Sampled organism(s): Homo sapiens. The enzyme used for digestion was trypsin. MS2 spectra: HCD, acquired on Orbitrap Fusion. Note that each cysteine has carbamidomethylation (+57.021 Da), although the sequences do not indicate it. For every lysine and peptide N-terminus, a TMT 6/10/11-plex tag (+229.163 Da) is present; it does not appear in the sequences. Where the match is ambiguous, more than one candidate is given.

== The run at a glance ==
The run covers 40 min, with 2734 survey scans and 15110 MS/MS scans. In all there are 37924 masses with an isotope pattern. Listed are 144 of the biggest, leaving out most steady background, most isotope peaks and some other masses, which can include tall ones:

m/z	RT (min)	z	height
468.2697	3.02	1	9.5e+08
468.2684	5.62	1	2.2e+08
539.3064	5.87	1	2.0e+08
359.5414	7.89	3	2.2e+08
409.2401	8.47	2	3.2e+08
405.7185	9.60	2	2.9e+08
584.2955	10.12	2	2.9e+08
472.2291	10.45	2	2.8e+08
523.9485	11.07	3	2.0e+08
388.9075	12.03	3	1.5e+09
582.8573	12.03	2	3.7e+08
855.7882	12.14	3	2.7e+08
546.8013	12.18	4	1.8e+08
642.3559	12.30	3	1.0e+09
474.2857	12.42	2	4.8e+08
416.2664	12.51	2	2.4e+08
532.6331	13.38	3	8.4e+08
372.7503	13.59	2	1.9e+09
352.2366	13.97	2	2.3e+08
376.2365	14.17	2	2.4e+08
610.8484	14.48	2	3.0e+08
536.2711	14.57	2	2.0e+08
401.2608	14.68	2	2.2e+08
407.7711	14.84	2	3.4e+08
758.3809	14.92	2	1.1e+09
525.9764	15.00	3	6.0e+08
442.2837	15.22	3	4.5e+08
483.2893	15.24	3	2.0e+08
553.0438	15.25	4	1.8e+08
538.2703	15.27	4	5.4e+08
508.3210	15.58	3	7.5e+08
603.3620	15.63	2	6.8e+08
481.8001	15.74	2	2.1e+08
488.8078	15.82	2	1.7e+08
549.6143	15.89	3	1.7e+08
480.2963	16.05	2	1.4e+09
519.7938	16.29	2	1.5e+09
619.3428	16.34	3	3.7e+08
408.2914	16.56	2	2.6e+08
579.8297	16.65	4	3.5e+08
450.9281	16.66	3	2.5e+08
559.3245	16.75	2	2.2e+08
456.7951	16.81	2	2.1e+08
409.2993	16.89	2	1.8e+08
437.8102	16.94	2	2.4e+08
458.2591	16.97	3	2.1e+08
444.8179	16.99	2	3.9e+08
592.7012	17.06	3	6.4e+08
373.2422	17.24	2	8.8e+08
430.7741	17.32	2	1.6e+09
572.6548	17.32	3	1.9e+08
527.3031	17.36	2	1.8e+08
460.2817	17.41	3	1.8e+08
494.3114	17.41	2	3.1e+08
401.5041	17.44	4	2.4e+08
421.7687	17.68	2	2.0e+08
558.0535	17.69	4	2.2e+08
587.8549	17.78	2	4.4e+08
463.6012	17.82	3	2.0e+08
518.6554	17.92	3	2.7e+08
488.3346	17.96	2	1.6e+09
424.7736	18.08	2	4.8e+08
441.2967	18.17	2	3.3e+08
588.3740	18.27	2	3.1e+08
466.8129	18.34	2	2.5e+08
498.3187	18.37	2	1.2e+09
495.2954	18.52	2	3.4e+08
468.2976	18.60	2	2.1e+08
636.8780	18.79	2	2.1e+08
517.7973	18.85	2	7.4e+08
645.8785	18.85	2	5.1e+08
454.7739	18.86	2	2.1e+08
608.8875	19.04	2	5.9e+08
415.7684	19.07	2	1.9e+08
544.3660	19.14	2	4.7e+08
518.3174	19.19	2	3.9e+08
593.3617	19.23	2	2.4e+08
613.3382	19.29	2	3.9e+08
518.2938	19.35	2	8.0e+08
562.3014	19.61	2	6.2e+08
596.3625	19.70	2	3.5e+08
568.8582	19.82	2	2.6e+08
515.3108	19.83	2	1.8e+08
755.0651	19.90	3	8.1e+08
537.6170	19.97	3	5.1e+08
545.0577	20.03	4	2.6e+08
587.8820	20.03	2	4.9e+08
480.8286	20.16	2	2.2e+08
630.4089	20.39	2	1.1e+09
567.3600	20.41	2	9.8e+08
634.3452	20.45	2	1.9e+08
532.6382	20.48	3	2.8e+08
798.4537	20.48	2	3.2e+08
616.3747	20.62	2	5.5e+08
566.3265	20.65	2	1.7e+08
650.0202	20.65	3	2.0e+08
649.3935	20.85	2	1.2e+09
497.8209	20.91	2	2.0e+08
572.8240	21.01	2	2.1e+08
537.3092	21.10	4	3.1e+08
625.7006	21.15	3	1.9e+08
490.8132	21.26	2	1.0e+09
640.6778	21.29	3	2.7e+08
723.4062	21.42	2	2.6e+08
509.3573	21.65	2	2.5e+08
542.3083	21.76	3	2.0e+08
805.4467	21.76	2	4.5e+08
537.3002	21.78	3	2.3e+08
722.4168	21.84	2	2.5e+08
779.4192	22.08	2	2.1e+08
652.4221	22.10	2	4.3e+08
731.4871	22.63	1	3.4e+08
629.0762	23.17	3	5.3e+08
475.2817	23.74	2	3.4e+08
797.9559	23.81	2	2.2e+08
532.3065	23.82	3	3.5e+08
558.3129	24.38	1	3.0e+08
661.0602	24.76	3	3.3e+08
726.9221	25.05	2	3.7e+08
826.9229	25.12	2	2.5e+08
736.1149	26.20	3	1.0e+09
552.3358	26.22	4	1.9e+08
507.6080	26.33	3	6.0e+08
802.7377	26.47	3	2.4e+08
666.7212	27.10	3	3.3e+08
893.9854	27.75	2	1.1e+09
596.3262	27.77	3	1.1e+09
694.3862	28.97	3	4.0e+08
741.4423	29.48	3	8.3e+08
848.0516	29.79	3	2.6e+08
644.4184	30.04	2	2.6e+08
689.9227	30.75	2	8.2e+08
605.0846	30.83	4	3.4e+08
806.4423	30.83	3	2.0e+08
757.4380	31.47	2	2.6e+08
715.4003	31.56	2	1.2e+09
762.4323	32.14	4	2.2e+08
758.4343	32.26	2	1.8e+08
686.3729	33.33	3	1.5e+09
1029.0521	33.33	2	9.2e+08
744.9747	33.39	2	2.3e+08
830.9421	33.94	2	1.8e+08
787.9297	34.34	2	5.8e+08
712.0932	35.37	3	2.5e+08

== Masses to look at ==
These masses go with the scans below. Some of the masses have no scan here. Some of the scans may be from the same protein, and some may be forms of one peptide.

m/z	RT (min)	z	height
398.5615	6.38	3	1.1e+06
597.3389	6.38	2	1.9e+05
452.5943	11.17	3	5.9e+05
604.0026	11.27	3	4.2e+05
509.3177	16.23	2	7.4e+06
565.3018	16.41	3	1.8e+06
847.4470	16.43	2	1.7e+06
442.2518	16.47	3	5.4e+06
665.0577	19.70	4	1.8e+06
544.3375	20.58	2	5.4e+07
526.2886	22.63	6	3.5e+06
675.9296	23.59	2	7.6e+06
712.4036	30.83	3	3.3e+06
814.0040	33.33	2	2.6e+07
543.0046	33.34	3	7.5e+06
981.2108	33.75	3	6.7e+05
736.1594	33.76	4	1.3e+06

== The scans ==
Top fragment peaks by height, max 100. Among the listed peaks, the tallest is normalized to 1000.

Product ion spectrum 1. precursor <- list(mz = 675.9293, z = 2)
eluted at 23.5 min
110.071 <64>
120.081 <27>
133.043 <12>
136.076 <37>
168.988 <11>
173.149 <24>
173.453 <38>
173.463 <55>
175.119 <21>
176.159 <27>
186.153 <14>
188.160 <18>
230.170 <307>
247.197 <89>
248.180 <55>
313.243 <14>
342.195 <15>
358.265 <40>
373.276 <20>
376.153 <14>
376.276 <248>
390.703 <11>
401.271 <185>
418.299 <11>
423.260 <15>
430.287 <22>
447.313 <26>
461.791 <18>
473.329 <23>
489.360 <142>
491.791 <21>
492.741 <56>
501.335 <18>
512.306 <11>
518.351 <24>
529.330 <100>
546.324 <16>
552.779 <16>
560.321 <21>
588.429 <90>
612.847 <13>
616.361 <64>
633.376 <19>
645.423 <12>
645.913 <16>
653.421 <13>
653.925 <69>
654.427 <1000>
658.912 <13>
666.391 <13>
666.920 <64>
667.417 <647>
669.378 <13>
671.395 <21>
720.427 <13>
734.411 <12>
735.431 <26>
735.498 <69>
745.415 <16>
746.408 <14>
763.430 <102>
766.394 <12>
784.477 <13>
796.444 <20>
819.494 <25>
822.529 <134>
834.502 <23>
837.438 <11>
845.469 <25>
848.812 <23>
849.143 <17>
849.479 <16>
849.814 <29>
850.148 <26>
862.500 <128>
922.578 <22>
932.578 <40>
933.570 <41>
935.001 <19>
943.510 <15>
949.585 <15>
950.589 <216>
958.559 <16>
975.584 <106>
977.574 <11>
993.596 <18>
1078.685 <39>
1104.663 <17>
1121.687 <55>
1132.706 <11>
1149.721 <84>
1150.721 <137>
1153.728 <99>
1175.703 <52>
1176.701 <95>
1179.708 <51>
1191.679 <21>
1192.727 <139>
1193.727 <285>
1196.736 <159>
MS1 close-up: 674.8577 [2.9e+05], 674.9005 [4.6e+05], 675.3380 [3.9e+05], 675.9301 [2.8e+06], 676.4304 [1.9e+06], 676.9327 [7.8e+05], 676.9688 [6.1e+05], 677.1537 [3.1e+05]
Candidates:
  RETFVLK, probability 80%
  another sequence or form, probability 20%
Source protein: Proline/serine-rich coiled-coil protein 1 (PSRC1, Q6PGN9), if the peptide is right
Peak identities: {"immonium F": 120.081, "intact tag": 230.170, "y1-H2O": 358.265, "y1": 376.276, "y2": 489.360, "y3": 588.429, "b3": 616.361, "parent-H2O 2+": 666.920, "parent-NH3 2+": 667.417, "a4": 735.431, "y4": 735.498, "b4-H2O": 745.415, "b4-NH3": 746.408, "b4": 763.430, "a5": 834.502, "b5-NH3": 845.469, "b5": 862.500, "b6-NH3": 958.559, "b6": 975.584}

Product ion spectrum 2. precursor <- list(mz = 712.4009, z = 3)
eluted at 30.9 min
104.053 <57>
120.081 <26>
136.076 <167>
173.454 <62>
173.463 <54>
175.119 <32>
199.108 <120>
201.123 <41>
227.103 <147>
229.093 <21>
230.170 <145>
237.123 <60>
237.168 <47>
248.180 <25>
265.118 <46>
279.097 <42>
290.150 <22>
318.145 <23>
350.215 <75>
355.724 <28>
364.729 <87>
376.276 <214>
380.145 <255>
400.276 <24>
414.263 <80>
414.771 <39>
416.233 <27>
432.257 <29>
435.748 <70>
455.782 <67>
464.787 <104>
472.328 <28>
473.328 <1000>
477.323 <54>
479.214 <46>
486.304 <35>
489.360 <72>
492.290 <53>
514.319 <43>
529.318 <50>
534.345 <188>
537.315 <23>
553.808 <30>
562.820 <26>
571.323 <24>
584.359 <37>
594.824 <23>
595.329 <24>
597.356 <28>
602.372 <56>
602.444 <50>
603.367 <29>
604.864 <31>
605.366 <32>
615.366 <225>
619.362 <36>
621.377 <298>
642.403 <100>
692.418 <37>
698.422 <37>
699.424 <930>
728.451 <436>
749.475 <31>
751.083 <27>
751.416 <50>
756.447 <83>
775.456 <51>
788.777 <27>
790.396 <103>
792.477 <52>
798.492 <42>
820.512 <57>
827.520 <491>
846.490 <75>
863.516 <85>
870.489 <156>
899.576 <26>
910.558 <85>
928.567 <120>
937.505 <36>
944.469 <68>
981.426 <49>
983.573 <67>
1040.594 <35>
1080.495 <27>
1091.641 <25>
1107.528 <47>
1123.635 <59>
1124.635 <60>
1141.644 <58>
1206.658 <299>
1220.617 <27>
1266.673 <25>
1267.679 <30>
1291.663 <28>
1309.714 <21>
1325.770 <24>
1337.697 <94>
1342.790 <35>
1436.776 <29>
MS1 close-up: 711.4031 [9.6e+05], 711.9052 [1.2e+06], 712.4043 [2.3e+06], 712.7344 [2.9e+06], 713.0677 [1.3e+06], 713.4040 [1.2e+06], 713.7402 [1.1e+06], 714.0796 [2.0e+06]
Candidates:
  GINTLVTYDMVPEPK, probability 99%
Source protein: Cytochrome c oxidase subunit 5A, mitochondrial (COX5A, P20674)
Peak identities: {"immonium M": 104.053, "immonium Y": 136.076, "int. PE-CO": 199.108, "int. VT": 201.123, "int. PE": 227.103, "intact tag": 230.170, "int. TY-CO": 237.123, "y2 2+": 237.168, "int. TY": 265.118, "int. YD": 279.097, "y4 2+": 350.215, "y1": 376.276, "int. TYD": 380.145, "b2": 400.276, "y2": 473.328, "int. VTYD": 479.214, "b3": 514.319, "y3-H2O": 584.359, "b4-H2O": 597.356, "y3": 602.372, "b4": 615.366, "y4": 699.424, "b5": 728.451, "y5": 798.492, "b6": 827.520, "b7-H2O": 910.558, "b7": 928.567, "b9": 1206.658, "b10": 1337.697, "b11": 1436.776}

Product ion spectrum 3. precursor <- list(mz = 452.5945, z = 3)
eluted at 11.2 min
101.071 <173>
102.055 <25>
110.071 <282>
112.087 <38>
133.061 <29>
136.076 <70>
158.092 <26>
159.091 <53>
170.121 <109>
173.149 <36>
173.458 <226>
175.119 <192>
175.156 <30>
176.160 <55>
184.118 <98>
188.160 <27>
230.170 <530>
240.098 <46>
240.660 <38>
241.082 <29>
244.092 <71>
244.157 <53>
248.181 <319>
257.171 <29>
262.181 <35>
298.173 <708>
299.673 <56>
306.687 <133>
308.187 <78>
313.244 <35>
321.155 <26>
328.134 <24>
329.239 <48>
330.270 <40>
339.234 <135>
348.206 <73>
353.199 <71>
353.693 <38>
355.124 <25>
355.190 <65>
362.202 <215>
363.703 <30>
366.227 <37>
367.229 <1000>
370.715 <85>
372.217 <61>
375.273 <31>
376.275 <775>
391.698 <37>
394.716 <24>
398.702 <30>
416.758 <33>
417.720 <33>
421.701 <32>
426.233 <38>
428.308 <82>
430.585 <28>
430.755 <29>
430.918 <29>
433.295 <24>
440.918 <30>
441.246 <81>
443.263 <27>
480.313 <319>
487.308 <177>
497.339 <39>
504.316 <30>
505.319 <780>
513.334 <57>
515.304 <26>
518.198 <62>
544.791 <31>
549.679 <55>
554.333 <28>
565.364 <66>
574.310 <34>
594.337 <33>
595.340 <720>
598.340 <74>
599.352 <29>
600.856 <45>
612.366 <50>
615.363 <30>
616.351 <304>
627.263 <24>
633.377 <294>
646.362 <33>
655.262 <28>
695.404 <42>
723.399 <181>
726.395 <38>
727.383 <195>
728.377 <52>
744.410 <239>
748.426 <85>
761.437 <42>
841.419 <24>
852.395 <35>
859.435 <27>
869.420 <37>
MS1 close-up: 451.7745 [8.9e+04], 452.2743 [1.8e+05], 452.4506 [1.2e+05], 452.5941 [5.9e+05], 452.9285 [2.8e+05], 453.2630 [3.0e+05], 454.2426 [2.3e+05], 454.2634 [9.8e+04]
Candidates:
  HLDQQEK, probability 99%
Source protein: Involucrin (IVL, P07476)
Peak identities: {"immonium Q": 101.071, "immonium E": 102.055, "immonium H": 110.071, "b1 2+": 184.118, "intact tag": 230.170, "b2 2+": 240.660, "int. DQ": 244.092, "y2-H2O 2+": 244.157, "b3 2+": 298.173, "y3-H2O 2+": 308.187, "a1": 339.234, "b4-H2O 2+": 353.199, "b4-NH3 2+": 353.693, "b4 2+": 362.202, "b1": 367.229, "y4-H2O 2+": 372.217, "y1": 376.275, "b5-NH3 2+": 417.720, "b5 2+": 426.233, "b2": 480.313, "y2-H2O": 487.308, "y2": 505.319, "b3": 595.340, "y3-H2O": 615.363, "y3-NH3": 616.351, "y3": 633.377, "a4": 695.404, "b4": 723.399, "y4-NH3": 744.410, "y4": 761.437, "y5-NH3": 859.435}

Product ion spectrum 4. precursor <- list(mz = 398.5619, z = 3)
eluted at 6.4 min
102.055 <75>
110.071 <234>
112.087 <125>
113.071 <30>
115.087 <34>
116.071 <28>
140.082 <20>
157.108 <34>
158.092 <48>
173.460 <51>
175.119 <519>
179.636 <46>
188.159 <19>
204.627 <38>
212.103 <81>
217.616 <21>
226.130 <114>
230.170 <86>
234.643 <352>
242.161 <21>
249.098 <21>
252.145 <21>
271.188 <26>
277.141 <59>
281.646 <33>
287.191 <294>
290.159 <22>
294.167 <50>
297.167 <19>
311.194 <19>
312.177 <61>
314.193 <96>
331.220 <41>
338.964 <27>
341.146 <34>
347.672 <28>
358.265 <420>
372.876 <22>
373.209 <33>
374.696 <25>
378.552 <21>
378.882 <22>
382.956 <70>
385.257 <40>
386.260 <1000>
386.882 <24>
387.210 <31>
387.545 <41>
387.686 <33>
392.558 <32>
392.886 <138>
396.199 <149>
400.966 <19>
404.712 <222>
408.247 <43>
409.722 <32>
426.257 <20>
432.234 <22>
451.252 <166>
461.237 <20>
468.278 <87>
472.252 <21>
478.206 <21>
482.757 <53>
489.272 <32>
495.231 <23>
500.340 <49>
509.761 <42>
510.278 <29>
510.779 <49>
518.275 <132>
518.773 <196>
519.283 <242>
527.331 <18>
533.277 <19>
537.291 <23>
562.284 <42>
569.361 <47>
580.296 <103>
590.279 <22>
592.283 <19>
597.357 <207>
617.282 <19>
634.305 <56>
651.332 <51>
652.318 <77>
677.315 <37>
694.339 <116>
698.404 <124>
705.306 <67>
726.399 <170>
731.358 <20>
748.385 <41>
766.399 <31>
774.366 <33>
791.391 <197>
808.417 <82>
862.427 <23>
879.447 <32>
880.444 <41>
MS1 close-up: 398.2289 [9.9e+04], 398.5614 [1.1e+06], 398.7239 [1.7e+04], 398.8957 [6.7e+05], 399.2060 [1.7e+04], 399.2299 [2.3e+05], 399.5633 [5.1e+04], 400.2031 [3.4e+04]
Candidates:
  GVPNEHRR, probability 99%
Source protein: Specifically androgen-regulated gene protein (SARG, Q9BW04)
Peak identities: {"immonium E": 102.055, "immonium H": 110.071, "immonium R-NH3": 112.087, "y1-H2O": 157.108, "y1-NH3": 158.092, "y1": 175.119, "int. PN": 212.103, "y3-NH3 2+": 226.130, "intact tag": 230.170, "y3 2+": 234.643, "b1": 287.191, "y4-H2O 2+": 290.159, "int. HR": 294.167, "y2-NH3": 314.193, "y2": 331.220, "int. PNE": 341.146, "y5-NH3 2+": 347.672, "a2": 358.265, "b2": 386.260, "parent-H2O 3+": 392.558, "parent-NH3 3+": 392.886, "y6-NH3 2+": 396.199, "y6 2+": 404.712, "b6 2+": 432.234, "y3-NH3": 451.252, "y3": 468.278, "int. PNEH": 478.206, "b7 2+": 510.278, "a4": 569.361, "y4-NH3": 580.296, "b4": 597.357, "int. PNEHR": 634.305, "y5-NH3": 694.339, "a5": 698.404, "b5": 726.399, "y6-NH3": 791.391, "y6": 808.417}

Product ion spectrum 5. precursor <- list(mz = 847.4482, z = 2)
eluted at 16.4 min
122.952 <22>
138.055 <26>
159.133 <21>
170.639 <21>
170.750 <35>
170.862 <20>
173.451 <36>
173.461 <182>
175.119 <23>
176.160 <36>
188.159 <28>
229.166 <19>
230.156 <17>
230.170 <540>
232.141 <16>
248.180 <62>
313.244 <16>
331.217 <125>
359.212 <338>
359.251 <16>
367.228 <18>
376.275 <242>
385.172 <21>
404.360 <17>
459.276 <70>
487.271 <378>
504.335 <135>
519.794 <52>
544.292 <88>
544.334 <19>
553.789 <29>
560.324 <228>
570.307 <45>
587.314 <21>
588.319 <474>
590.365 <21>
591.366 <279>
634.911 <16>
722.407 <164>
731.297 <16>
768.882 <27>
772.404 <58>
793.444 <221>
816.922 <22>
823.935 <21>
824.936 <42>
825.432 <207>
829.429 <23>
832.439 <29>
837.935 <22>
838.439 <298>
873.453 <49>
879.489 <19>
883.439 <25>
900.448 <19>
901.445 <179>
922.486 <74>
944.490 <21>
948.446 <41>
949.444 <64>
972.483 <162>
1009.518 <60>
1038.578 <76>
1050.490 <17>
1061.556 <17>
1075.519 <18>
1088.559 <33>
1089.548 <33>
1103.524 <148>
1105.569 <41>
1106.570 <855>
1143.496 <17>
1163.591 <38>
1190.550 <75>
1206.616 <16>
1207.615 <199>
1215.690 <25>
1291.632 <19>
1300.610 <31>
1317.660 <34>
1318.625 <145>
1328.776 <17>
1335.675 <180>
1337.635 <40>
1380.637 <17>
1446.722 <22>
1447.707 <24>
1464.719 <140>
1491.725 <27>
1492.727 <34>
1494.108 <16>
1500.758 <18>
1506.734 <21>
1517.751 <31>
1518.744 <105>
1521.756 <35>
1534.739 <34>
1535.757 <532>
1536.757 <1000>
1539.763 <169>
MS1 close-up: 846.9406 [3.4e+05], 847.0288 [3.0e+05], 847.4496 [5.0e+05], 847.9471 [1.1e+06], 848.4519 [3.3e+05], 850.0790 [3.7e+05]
Candidates:
  EQTPSEAMSQK, probability 99%
Source protein: Specifically androgen-regulated gene protein (SARG, Q9BW04)
Peak identities: {"intact tag": 230.170, "a1": 331.217, "b1": 359.212, "y1-NH3": 359.251, "y1": 376.275, "int. PSEA": 385.172, "a2": 459.276, "b2": 487.271, "y2": 504.335, "y8 2+": 553.789, "a3": 560.324, "b3-H2O": 570.307, "b3": 588.319, "y3": 591.366, "y4": 722.407, "b5": 772.404, "y5": 793.444, "parent-H2O 2+": 838.439, "a6": 873.453, "b6-H2O": 883.439, "b6": 901.445, "y6": 922.486, "a7": 944.490, "b7": 972.483, "y7": 1009.518, "y8-H2O": 1088.559, "y8-NH3": 1089.548, "b8": 1103.524, "y8": 1106.570, "b9": 1190.550, "y9": 1207.615, "b10-H2O": 1300.610, "y10-H2O": 1317.660, "y10": 1335.675}

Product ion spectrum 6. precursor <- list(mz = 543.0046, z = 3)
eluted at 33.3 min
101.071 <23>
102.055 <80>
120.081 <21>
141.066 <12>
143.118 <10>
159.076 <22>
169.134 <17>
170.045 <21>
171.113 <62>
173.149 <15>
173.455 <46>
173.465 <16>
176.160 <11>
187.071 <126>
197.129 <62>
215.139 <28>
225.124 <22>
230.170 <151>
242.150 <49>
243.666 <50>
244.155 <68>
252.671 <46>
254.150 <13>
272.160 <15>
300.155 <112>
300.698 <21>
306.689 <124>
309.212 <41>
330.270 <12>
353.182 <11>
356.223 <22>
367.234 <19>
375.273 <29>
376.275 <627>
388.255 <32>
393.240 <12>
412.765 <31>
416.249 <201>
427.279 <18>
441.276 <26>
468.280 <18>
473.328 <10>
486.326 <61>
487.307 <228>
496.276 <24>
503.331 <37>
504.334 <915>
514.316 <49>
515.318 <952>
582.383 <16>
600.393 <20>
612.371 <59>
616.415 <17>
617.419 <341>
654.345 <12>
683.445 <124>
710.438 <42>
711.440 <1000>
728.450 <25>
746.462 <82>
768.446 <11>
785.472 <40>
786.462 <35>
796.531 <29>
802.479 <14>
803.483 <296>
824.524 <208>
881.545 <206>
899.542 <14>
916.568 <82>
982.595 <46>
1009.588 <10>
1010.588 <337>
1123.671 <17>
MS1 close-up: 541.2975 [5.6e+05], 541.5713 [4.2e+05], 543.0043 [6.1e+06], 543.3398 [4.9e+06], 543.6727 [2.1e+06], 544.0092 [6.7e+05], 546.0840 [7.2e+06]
Candidates:
  WVPVLGELQK, probability 99%
Source protein: Golgi-associated RAB2 interactor protein 5B (GARIN5B, Q8N5Q1)
Peak identities: {"immonium Q": 101.071, "immonium E": 102.055, "int. LG-CO": 143.118, "int. GE-CO": 159.076, "int. VP-CO": 169.134, "int. LG": 171.113, "int. GE": 187.071, "int. VP": 197.129, "intact tag": 230.170, "int. LQ": 242.150, "y2-NH3 2+": 244.155, "y2 2+": 252.671, "int. LGE": 300.155, "y3-NH3 2+": 300.698, "y3 2+": 309.212, "int. PVLG": 367.234, "y1": 376.275, "a1": 388.255, "y5-H2O 2+": 393.240, "b1": 416.249, "y2-H2O": 486.326, "y2-NH3": 487.307, "int. PVLGE": 496.276, "y2": 504.334, "b2": 515.318, "y3-NH3": 600.393, "b3": 612.371, "y3": 617.419, "a4": 683.445, "b4": 711.440, "y4-H2O": 728.450, "y4": 746.462, "y5-H2O": 785.472, "y5-NH3": 786.462, "a5": 796.531, "y5": 803.483, "b5": 824.524, "b6": 881.545, "y6-NH3": 899.542, "y6": 916.568, "a7": 982.595, "b7": 1010.588, "b8": 1123.671}

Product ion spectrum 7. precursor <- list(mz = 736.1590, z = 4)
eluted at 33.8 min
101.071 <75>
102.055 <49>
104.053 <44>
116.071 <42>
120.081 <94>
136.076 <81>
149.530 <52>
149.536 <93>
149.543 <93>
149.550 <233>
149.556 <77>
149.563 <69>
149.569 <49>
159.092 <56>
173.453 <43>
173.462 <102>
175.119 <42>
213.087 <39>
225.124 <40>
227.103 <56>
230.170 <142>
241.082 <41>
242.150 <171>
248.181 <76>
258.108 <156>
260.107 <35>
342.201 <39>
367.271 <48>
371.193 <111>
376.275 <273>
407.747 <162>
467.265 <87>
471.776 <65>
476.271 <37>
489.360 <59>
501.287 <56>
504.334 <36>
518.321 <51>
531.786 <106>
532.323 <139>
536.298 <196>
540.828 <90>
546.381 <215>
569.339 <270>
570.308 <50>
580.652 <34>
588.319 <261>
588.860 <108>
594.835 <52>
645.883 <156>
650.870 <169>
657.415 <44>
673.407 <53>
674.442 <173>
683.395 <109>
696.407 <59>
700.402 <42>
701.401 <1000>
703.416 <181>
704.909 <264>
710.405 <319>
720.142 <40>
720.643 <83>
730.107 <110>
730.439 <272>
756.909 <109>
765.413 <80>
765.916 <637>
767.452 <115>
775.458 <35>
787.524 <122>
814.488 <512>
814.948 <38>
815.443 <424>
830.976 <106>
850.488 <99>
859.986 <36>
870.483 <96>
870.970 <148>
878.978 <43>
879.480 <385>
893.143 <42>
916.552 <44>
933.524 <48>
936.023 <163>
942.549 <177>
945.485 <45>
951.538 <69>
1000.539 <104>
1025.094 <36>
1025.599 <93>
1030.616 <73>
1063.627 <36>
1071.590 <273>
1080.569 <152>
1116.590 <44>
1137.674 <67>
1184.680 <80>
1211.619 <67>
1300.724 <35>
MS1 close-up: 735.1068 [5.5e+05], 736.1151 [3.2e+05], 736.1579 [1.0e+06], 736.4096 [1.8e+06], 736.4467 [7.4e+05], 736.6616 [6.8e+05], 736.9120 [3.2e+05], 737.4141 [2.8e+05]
Candidates:
  EAASILQELQVETYGSMEKK, probability 99%
Source protein: 26S proteasome non-ATPase regulatory subunit 12 (PSMD12, O00232)
Peak identities: {"immonium Q": 101.071, "immonium E": 102.055, "immonium M": 104.053, "immonium Y": 136.076, "intact tag": 230.170, "int. LQ": 242.150, "int. QE": 258.108, "y2 2+": 367.271, "int. LQE": 371.193, "y1": 376.275, "b3": 501.287, "y5 2+": 540.828, "y6 2+": 569.339, "b4-H2O": 570.308, "b4": 588.319, "y7 2+": 650.870, "a5": 673.407, "b5-H2O": 683.395, "b5": 701.401, "y9-H2O 2+": 756.909, "y9 2+": 765.916, "b6": 814.488, "y10 2+": 815.443, "y11-H2O 2+": 870.483, "y11-NH3 2+": 870.970, "y11 2+": 879.480, "y12 2+": 936.023, "b7": 942.549, "y13 2+": 1000.539, "y5-NH3": 1063.627, "b8": 1071.590, "y6": 1137.674, "b9": 1184.680, "y7": 1300.724}

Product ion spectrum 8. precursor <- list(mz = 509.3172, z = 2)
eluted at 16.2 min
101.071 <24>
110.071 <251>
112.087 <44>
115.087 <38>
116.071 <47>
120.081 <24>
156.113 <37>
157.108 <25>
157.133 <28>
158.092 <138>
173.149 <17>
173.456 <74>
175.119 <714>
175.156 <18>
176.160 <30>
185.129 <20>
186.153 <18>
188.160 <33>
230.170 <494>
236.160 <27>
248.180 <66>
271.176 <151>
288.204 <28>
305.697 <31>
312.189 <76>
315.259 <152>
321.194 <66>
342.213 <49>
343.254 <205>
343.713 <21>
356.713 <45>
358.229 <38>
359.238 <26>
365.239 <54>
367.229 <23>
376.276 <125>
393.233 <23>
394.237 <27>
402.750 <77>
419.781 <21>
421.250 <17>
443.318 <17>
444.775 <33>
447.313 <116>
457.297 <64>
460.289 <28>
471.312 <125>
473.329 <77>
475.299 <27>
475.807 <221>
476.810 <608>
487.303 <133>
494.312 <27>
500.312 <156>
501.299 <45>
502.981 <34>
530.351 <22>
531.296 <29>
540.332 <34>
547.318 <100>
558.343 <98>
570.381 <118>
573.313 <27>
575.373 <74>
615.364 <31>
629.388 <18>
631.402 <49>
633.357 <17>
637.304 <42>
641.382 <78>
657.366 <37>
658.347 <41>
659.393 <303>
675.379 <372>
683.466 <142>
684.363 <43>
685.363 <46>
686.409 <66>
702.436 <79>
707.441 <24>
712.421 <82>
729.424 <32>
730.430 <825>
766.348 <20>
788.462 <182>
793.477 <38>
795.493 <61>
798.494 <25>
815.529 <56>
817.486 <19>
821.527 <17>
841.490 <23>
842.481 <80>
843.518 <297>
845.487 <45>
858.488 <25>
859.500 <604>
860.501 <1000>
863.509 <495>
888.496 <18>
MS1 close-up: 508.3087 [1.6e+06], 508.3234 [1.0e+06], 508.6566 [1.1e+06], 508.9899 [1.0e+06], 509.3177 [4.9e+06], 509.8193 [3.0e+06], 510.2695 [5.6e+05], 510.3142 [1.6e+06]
Candidates:
  IQSTALR, probability 99%
Source protein: Acetyl-CoA carboxylase 1 (ACACA, Q13085)
Peak identities: {"immonium Q": 101.071, "immonium R-NH3": 112.087, "y1-H2O": 157.108, "y1-NH3": 158.092, "y1": 175.119, "intact tag": 230.170, "y2-NH3": 271.176, "y2": 288.204, "a1": 315.259, "y3-NH3": 342.213, "b1": 343.254, "y3": 359.238, "a2": 443.318, "y4": 460.289, "b2": 471.312, "parent-H2O 2+": 500.312, "a3": 530.351, "b3-H2O": 540.332, "y5": 547.318, "b3": 558.343, "a4": 631.402, "b4-H2O": 641.382, "y6-H2O": 657.366, "y6-NH3": 658.347, "b4": 659.393, "y6": 675.379, "a5": 702.436, "b5-H2O": 712.421, "b5": 730.430, "b6": 843.518}

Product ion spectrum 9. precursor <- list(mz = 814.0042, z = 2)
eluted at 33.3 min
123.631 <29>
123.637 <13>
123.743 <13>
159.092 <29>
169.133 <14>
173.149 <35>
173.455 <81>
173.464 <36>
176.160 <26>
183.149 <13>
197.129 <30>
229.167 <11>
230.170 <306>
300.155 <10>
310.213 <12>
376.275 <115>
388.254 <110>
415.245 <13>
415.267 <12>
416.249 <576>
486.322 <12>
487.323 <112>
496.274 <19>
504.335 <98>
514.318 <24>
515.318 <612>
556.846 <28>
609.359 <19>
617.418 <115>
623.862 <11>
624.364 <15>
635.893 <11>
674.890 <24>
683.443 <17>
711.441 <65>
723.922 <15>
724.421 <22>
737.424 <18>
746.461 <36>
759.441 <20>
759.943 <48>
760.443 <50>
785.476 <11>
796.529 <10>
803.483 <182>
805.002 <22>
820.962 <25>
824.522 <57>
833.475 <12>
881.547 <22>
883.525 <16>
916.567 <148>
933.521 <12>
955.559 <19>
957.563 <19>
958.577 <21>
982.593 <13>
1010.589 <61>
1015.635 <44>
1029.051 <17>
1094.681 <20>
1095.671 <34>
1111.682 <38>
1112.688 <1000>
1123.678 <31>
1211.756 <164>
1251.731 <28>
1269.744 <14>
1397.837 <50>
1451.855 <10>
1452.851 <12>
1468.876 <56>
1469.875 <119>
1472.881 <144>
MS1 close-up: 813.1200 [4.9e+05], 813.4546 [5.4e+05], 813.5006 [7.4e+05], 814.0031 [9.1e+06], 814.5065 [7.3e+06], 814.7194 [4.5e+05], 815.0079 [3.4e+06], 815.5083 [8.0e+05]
Same neutral mass as scan 6, at another charge and at about the same time. Recurring here: that scan's b7, b8, y1, y2, y3, y4, y5 and y6.
Candidates:
  WVPVLGELQK, probability 99%
Source protein: Golgi-associated RAB2 interactor protein 5B (GARIN5B, Q8N5Q1)
Peak identities: {"immonium W": 159.092, "int. VP-CO": 169.133, "int. VP": 197.129, "intact tag": 230.170, "int. LGE": 300.155, "int. PVL": 310.213, "y1": 376.275, "a1": 388.254, "b1": 416.249, "y2-H2O": 486.322, "a2": 487.323, "int. PVLGE": 496.274, "y2": 504.335, "b2": 515.318, "y8 2+": 556.846, "int. PVLGEL": 609.359, "y3": 617.418, "a4": 683.443, "b4": 711.441, "y4": 746.461, "y5-H2O": 785.476, "a5": 796.529, "y5": 803.483, "parent-H2O 2+": 805.002, "b5": 824.522, "b6": 881.547, "y6": 916.567, "a7": 982.593, "b7": 1010.589, "y7": 1015.635, "y8-H2O": 1094.681, "y8-NH3": 1095.671, "y8": 1112.688, "b8": 1123.678, "y9": 1211.756, "b9": 1251.731}

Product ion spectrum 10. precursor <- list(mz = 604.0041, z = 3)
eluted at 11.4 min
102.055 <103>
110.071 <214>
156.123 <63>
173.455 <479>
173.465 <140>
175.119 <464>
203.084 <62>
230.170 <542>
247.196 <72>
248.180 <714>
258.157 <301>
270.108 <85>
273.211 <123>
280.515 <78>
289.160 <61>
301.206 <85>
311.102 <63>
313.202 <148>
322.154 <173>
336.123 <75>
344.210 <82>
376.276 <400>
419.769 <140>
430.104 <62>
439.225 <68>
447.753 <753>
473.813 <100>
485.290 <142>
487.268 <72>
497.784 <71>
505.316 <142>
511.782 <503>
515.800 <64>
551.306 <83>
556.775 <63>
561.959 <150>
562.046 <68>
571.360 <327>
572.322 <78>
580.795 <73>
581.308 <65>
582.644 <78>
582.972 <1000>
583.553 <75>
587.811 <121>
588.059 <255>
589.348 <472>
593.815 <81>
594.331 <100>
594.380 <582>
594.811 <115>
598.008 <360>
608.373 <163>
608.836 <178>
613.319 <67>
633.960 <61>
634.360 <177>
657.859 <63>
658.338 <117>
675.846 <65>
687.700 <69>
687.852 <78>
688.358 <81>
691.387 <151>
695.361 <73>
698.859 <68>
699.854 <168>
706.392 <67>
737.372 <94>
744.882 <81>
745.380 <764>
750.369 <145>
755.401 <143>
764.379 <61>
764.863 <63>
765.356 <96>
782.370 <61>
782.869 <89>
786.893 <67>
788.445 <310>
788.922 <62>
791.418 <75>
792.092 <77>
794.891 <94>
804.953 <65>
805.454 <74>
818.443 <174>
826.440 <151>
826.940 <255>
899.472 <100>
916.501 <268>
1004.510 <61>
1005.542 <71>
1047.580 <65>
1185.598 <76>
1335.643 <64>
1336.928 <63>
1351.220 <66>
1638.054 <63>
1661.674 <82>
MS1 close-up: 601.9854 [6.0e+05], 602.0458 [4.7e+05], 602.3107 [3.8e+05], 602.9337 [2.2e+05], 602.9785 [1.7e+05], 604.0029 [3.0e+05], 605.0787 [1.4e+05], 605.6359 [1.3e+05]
Candidates:
  APARPGDQPPPPPQR, probability 99%
Source protein: Suppressor APC domain-containing protein 2 (SAPCD2, Q86UD0)
Peak identities: {"y1": 175.119, "intact tag": 230.170, "int. PGD": 270.108, "a1": 273.211, "y5-NH3 2+": 289.160, "b1": 301.206, "b4 2+": 313.202, "b7 2+": 447.753, "b8 2+": 511.782, "b9-H2O 2+": 551.306, "y5": 594.331, "b4-NH3": 608.373, "b10 2+": 608.836, "y6": 691.387, "y14 2+": 755.401, "y7": 788.445, "b14 2+": 818.443, "y8-NH3": 899.472, "y8": 916.501, "b8-NH3": 1005.542, "y11": 1185.598}

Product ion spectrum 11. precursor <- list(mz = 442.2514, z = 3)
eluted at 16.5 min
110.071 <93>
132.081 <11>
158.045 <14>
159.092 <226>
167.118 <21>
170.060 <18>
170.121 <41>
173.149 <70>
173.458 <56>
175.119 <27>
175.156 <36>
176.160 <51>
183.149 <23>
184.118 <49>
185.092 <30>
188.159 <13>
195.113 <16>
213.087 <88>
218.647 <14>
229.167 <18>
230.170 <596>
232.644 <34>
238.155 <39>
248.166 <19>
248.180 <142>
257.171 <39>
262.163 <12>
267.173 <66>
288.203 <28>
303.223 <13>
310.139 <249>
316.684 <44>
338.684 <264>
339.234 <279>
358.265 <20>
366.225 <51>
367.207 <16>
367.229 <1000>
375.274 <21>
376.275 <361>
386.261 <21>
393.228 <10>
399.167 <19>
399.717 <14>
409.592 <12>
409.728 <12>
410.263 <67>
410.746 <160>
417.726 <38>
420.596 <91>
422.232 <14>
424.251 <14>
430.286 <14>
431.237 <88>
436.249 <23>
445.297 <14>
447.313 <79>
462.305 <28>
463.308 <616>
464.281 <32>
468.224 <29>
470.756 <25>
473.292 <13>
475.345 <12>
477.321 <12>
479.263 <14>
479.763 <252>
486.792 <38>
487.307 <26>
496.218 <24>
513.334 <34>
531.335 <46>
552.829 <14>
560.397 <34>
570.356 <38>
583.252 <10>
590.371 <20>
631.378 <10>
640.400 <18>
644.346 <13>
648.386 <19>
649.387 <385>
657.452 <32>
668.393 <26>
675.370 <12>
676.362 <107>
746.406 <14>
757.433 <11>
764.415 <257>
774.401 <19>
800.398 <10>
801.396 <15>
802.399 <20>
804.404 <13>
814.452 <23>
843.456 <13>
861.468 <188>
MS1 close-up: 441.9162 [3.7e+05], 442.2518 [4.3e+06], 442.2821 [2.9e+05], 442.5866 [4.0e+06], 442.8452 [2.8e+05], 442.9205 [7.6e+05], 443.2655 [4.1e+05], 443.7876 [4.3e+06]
Candidates:
  HPPDWSK, probability 99%
Source protein: Cilia- and flagella-associated protein 95 (CFAP95, Q5VTT2)
Peak identities: {"immonium H": 110.071, "immonium W": 159.092, "int. PP-CO": 167.118, "b1 2+": 184.118, "int. PD-CO": 185.092, "int. PP": 195.113, "int. PD": 213.087, "intact tag": 230.170, "b2 2+": 232.644, "int. PPD": 310.139, "y3-NH3 2+": 316.684, "b4 2+": 338.684, "a1": 339.234, "y1-H2O": 358.265, "b1": 367.229, "y1": 376.275, "int. PDW": 399.167, "y5-H2O 2+": 422.232, "y5 2+": 431.237, "parent-H2O 3+": 436.249, "y2-H2O": 445.297, "y2": 463.308, "b2": 464.281, "y6-H2O 2+": 470.756, "y6 2+": 479.763, "int. PPDW": 496.218, "int. PPDWS": 583.252, "y3-H2O": 631.378, "y3": 649.387, "b4": 676.362, "y4-H2O": 746.406, "y4": 764.415, "y5-H2O": 843.456, "y5": 861.468}

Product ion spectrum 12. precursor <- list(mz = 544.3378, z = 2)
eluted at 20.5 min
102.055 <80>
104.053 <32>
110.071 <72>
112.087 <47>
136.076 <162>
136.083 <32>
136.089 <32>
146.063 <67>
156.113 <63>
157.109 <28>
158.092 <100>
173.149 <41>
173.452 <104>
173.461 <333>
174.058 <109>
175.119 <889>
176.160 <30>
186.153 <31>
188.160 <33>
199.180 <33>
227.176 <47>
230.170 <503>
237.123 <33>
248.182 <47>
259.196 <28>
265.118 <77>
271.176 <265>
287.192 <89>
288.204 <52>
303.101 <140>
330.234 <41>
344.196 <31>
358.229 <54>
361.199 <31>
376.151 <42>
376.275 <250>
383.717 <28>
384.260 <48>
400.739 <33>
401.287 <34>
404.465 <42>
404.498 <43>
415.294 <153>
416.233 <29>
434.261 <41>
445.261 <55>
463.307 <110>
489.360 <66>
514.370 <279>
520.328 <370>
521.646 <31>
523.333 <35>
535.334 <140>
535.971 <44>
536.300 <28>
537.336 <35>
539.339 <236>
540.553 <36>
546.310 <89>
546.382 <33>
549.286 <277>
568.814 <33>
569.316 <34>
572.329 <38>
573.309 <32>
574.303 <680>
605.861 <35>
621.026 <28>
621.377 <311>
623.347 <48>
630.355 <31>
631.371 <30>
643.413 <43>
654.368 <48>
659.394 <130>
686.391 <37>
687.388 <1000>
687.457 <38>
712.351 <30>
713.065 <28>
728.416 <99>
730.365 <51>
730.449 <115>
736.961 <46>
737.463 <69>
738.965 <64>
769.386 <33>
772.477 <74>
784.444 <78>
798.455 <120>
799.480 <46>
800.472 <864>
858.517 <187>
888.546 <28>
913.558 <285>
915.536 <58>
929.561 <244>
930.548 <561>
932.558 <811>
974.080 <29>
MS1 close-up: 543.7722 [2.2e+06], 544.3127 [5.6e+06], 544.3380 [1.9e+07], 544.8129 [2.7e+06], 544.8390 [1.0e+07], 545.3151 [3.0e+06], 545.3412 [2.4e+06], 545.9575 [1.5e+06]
Candidates:
  GASEIILR, probability 99%
Source protein: Plasma membrane calcium-transporting ATPase 4 (ATP2B4, P23634)
Peak identities: {"immonium E": 102.055, "immonium R-NH3": 112.087, "y1-H2O": 157.109, "y1-NH3": 158.092, "y1": 175.119, "intact tag": 230.170, "a1": 259.196, "y2-NH3": 271.176, "b1": 287.192, "y2": 288.204, "a2": 330.234, "b2": 358.229, "y3-NH3": 384.260, "y3": 401.287, "b3": 445.261, "y4": 514.370, "parent-H2O 2+": 535.334, "a4": 546.310, "b4": 574.303, "y5": 643.413, "a5": 659.394, "b5": 687.388, "y6": 730.449, "a6": 772.477, "b6": 800.472, "b7": 913.558}

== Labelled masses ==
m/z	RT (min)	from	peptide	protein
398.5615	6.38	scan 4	GVPNEHRR	SARG
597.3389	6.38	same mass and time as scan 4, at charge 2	GVPNEHRR	SARG
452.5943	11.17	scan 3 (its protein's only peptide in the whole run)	HLDQQEK	IVL (rests on one peptide)
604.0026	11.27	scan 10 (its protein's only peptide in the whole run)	APARPGDQPPPPPQR	SAPCD2 (rests on one peptide)
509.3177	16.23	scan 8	IQSTALR	ACACA
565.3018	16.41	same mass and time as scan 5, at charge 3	EQTPSEAMSQK	SARG
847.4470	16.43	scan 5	EQTPSEAMSQK	SARG
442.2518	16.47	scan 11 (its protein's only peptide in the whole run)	HPPDWSK	CFAP95 (rests on one peptide)
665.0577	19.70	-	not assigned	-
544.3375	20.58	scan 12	GASEIILR	ATP2B4
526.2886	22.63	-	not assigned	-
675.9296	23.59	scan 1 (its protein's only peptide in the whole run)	RETFVLK (uncertain)	PSRC1, if the peptide is right (rests on one peptide)
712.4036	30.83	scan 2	GINTLVTYDMVPEPK	COX5A
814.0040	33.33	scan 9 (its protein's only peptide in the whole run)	WVPVLGELQK	GARIN5B (rests on one peptide)
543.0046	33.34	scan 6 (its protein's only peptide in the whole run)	WVPVLGELQK	GARIN5B (rests on one peptide)
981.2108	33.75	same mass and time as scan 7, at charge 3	EAASILQELQVETYGSMEKK	PSMD12
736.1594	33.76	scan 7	EAASILQELQVETYGSMEKK	PSMD12

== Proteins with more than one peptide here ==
- Scans 4 and 5: 2 peptides of Specifically androgen-regulated gene protein (SARG, Q9BW04). These scans cover residues 240-250 and 583-590 of its 601 residues.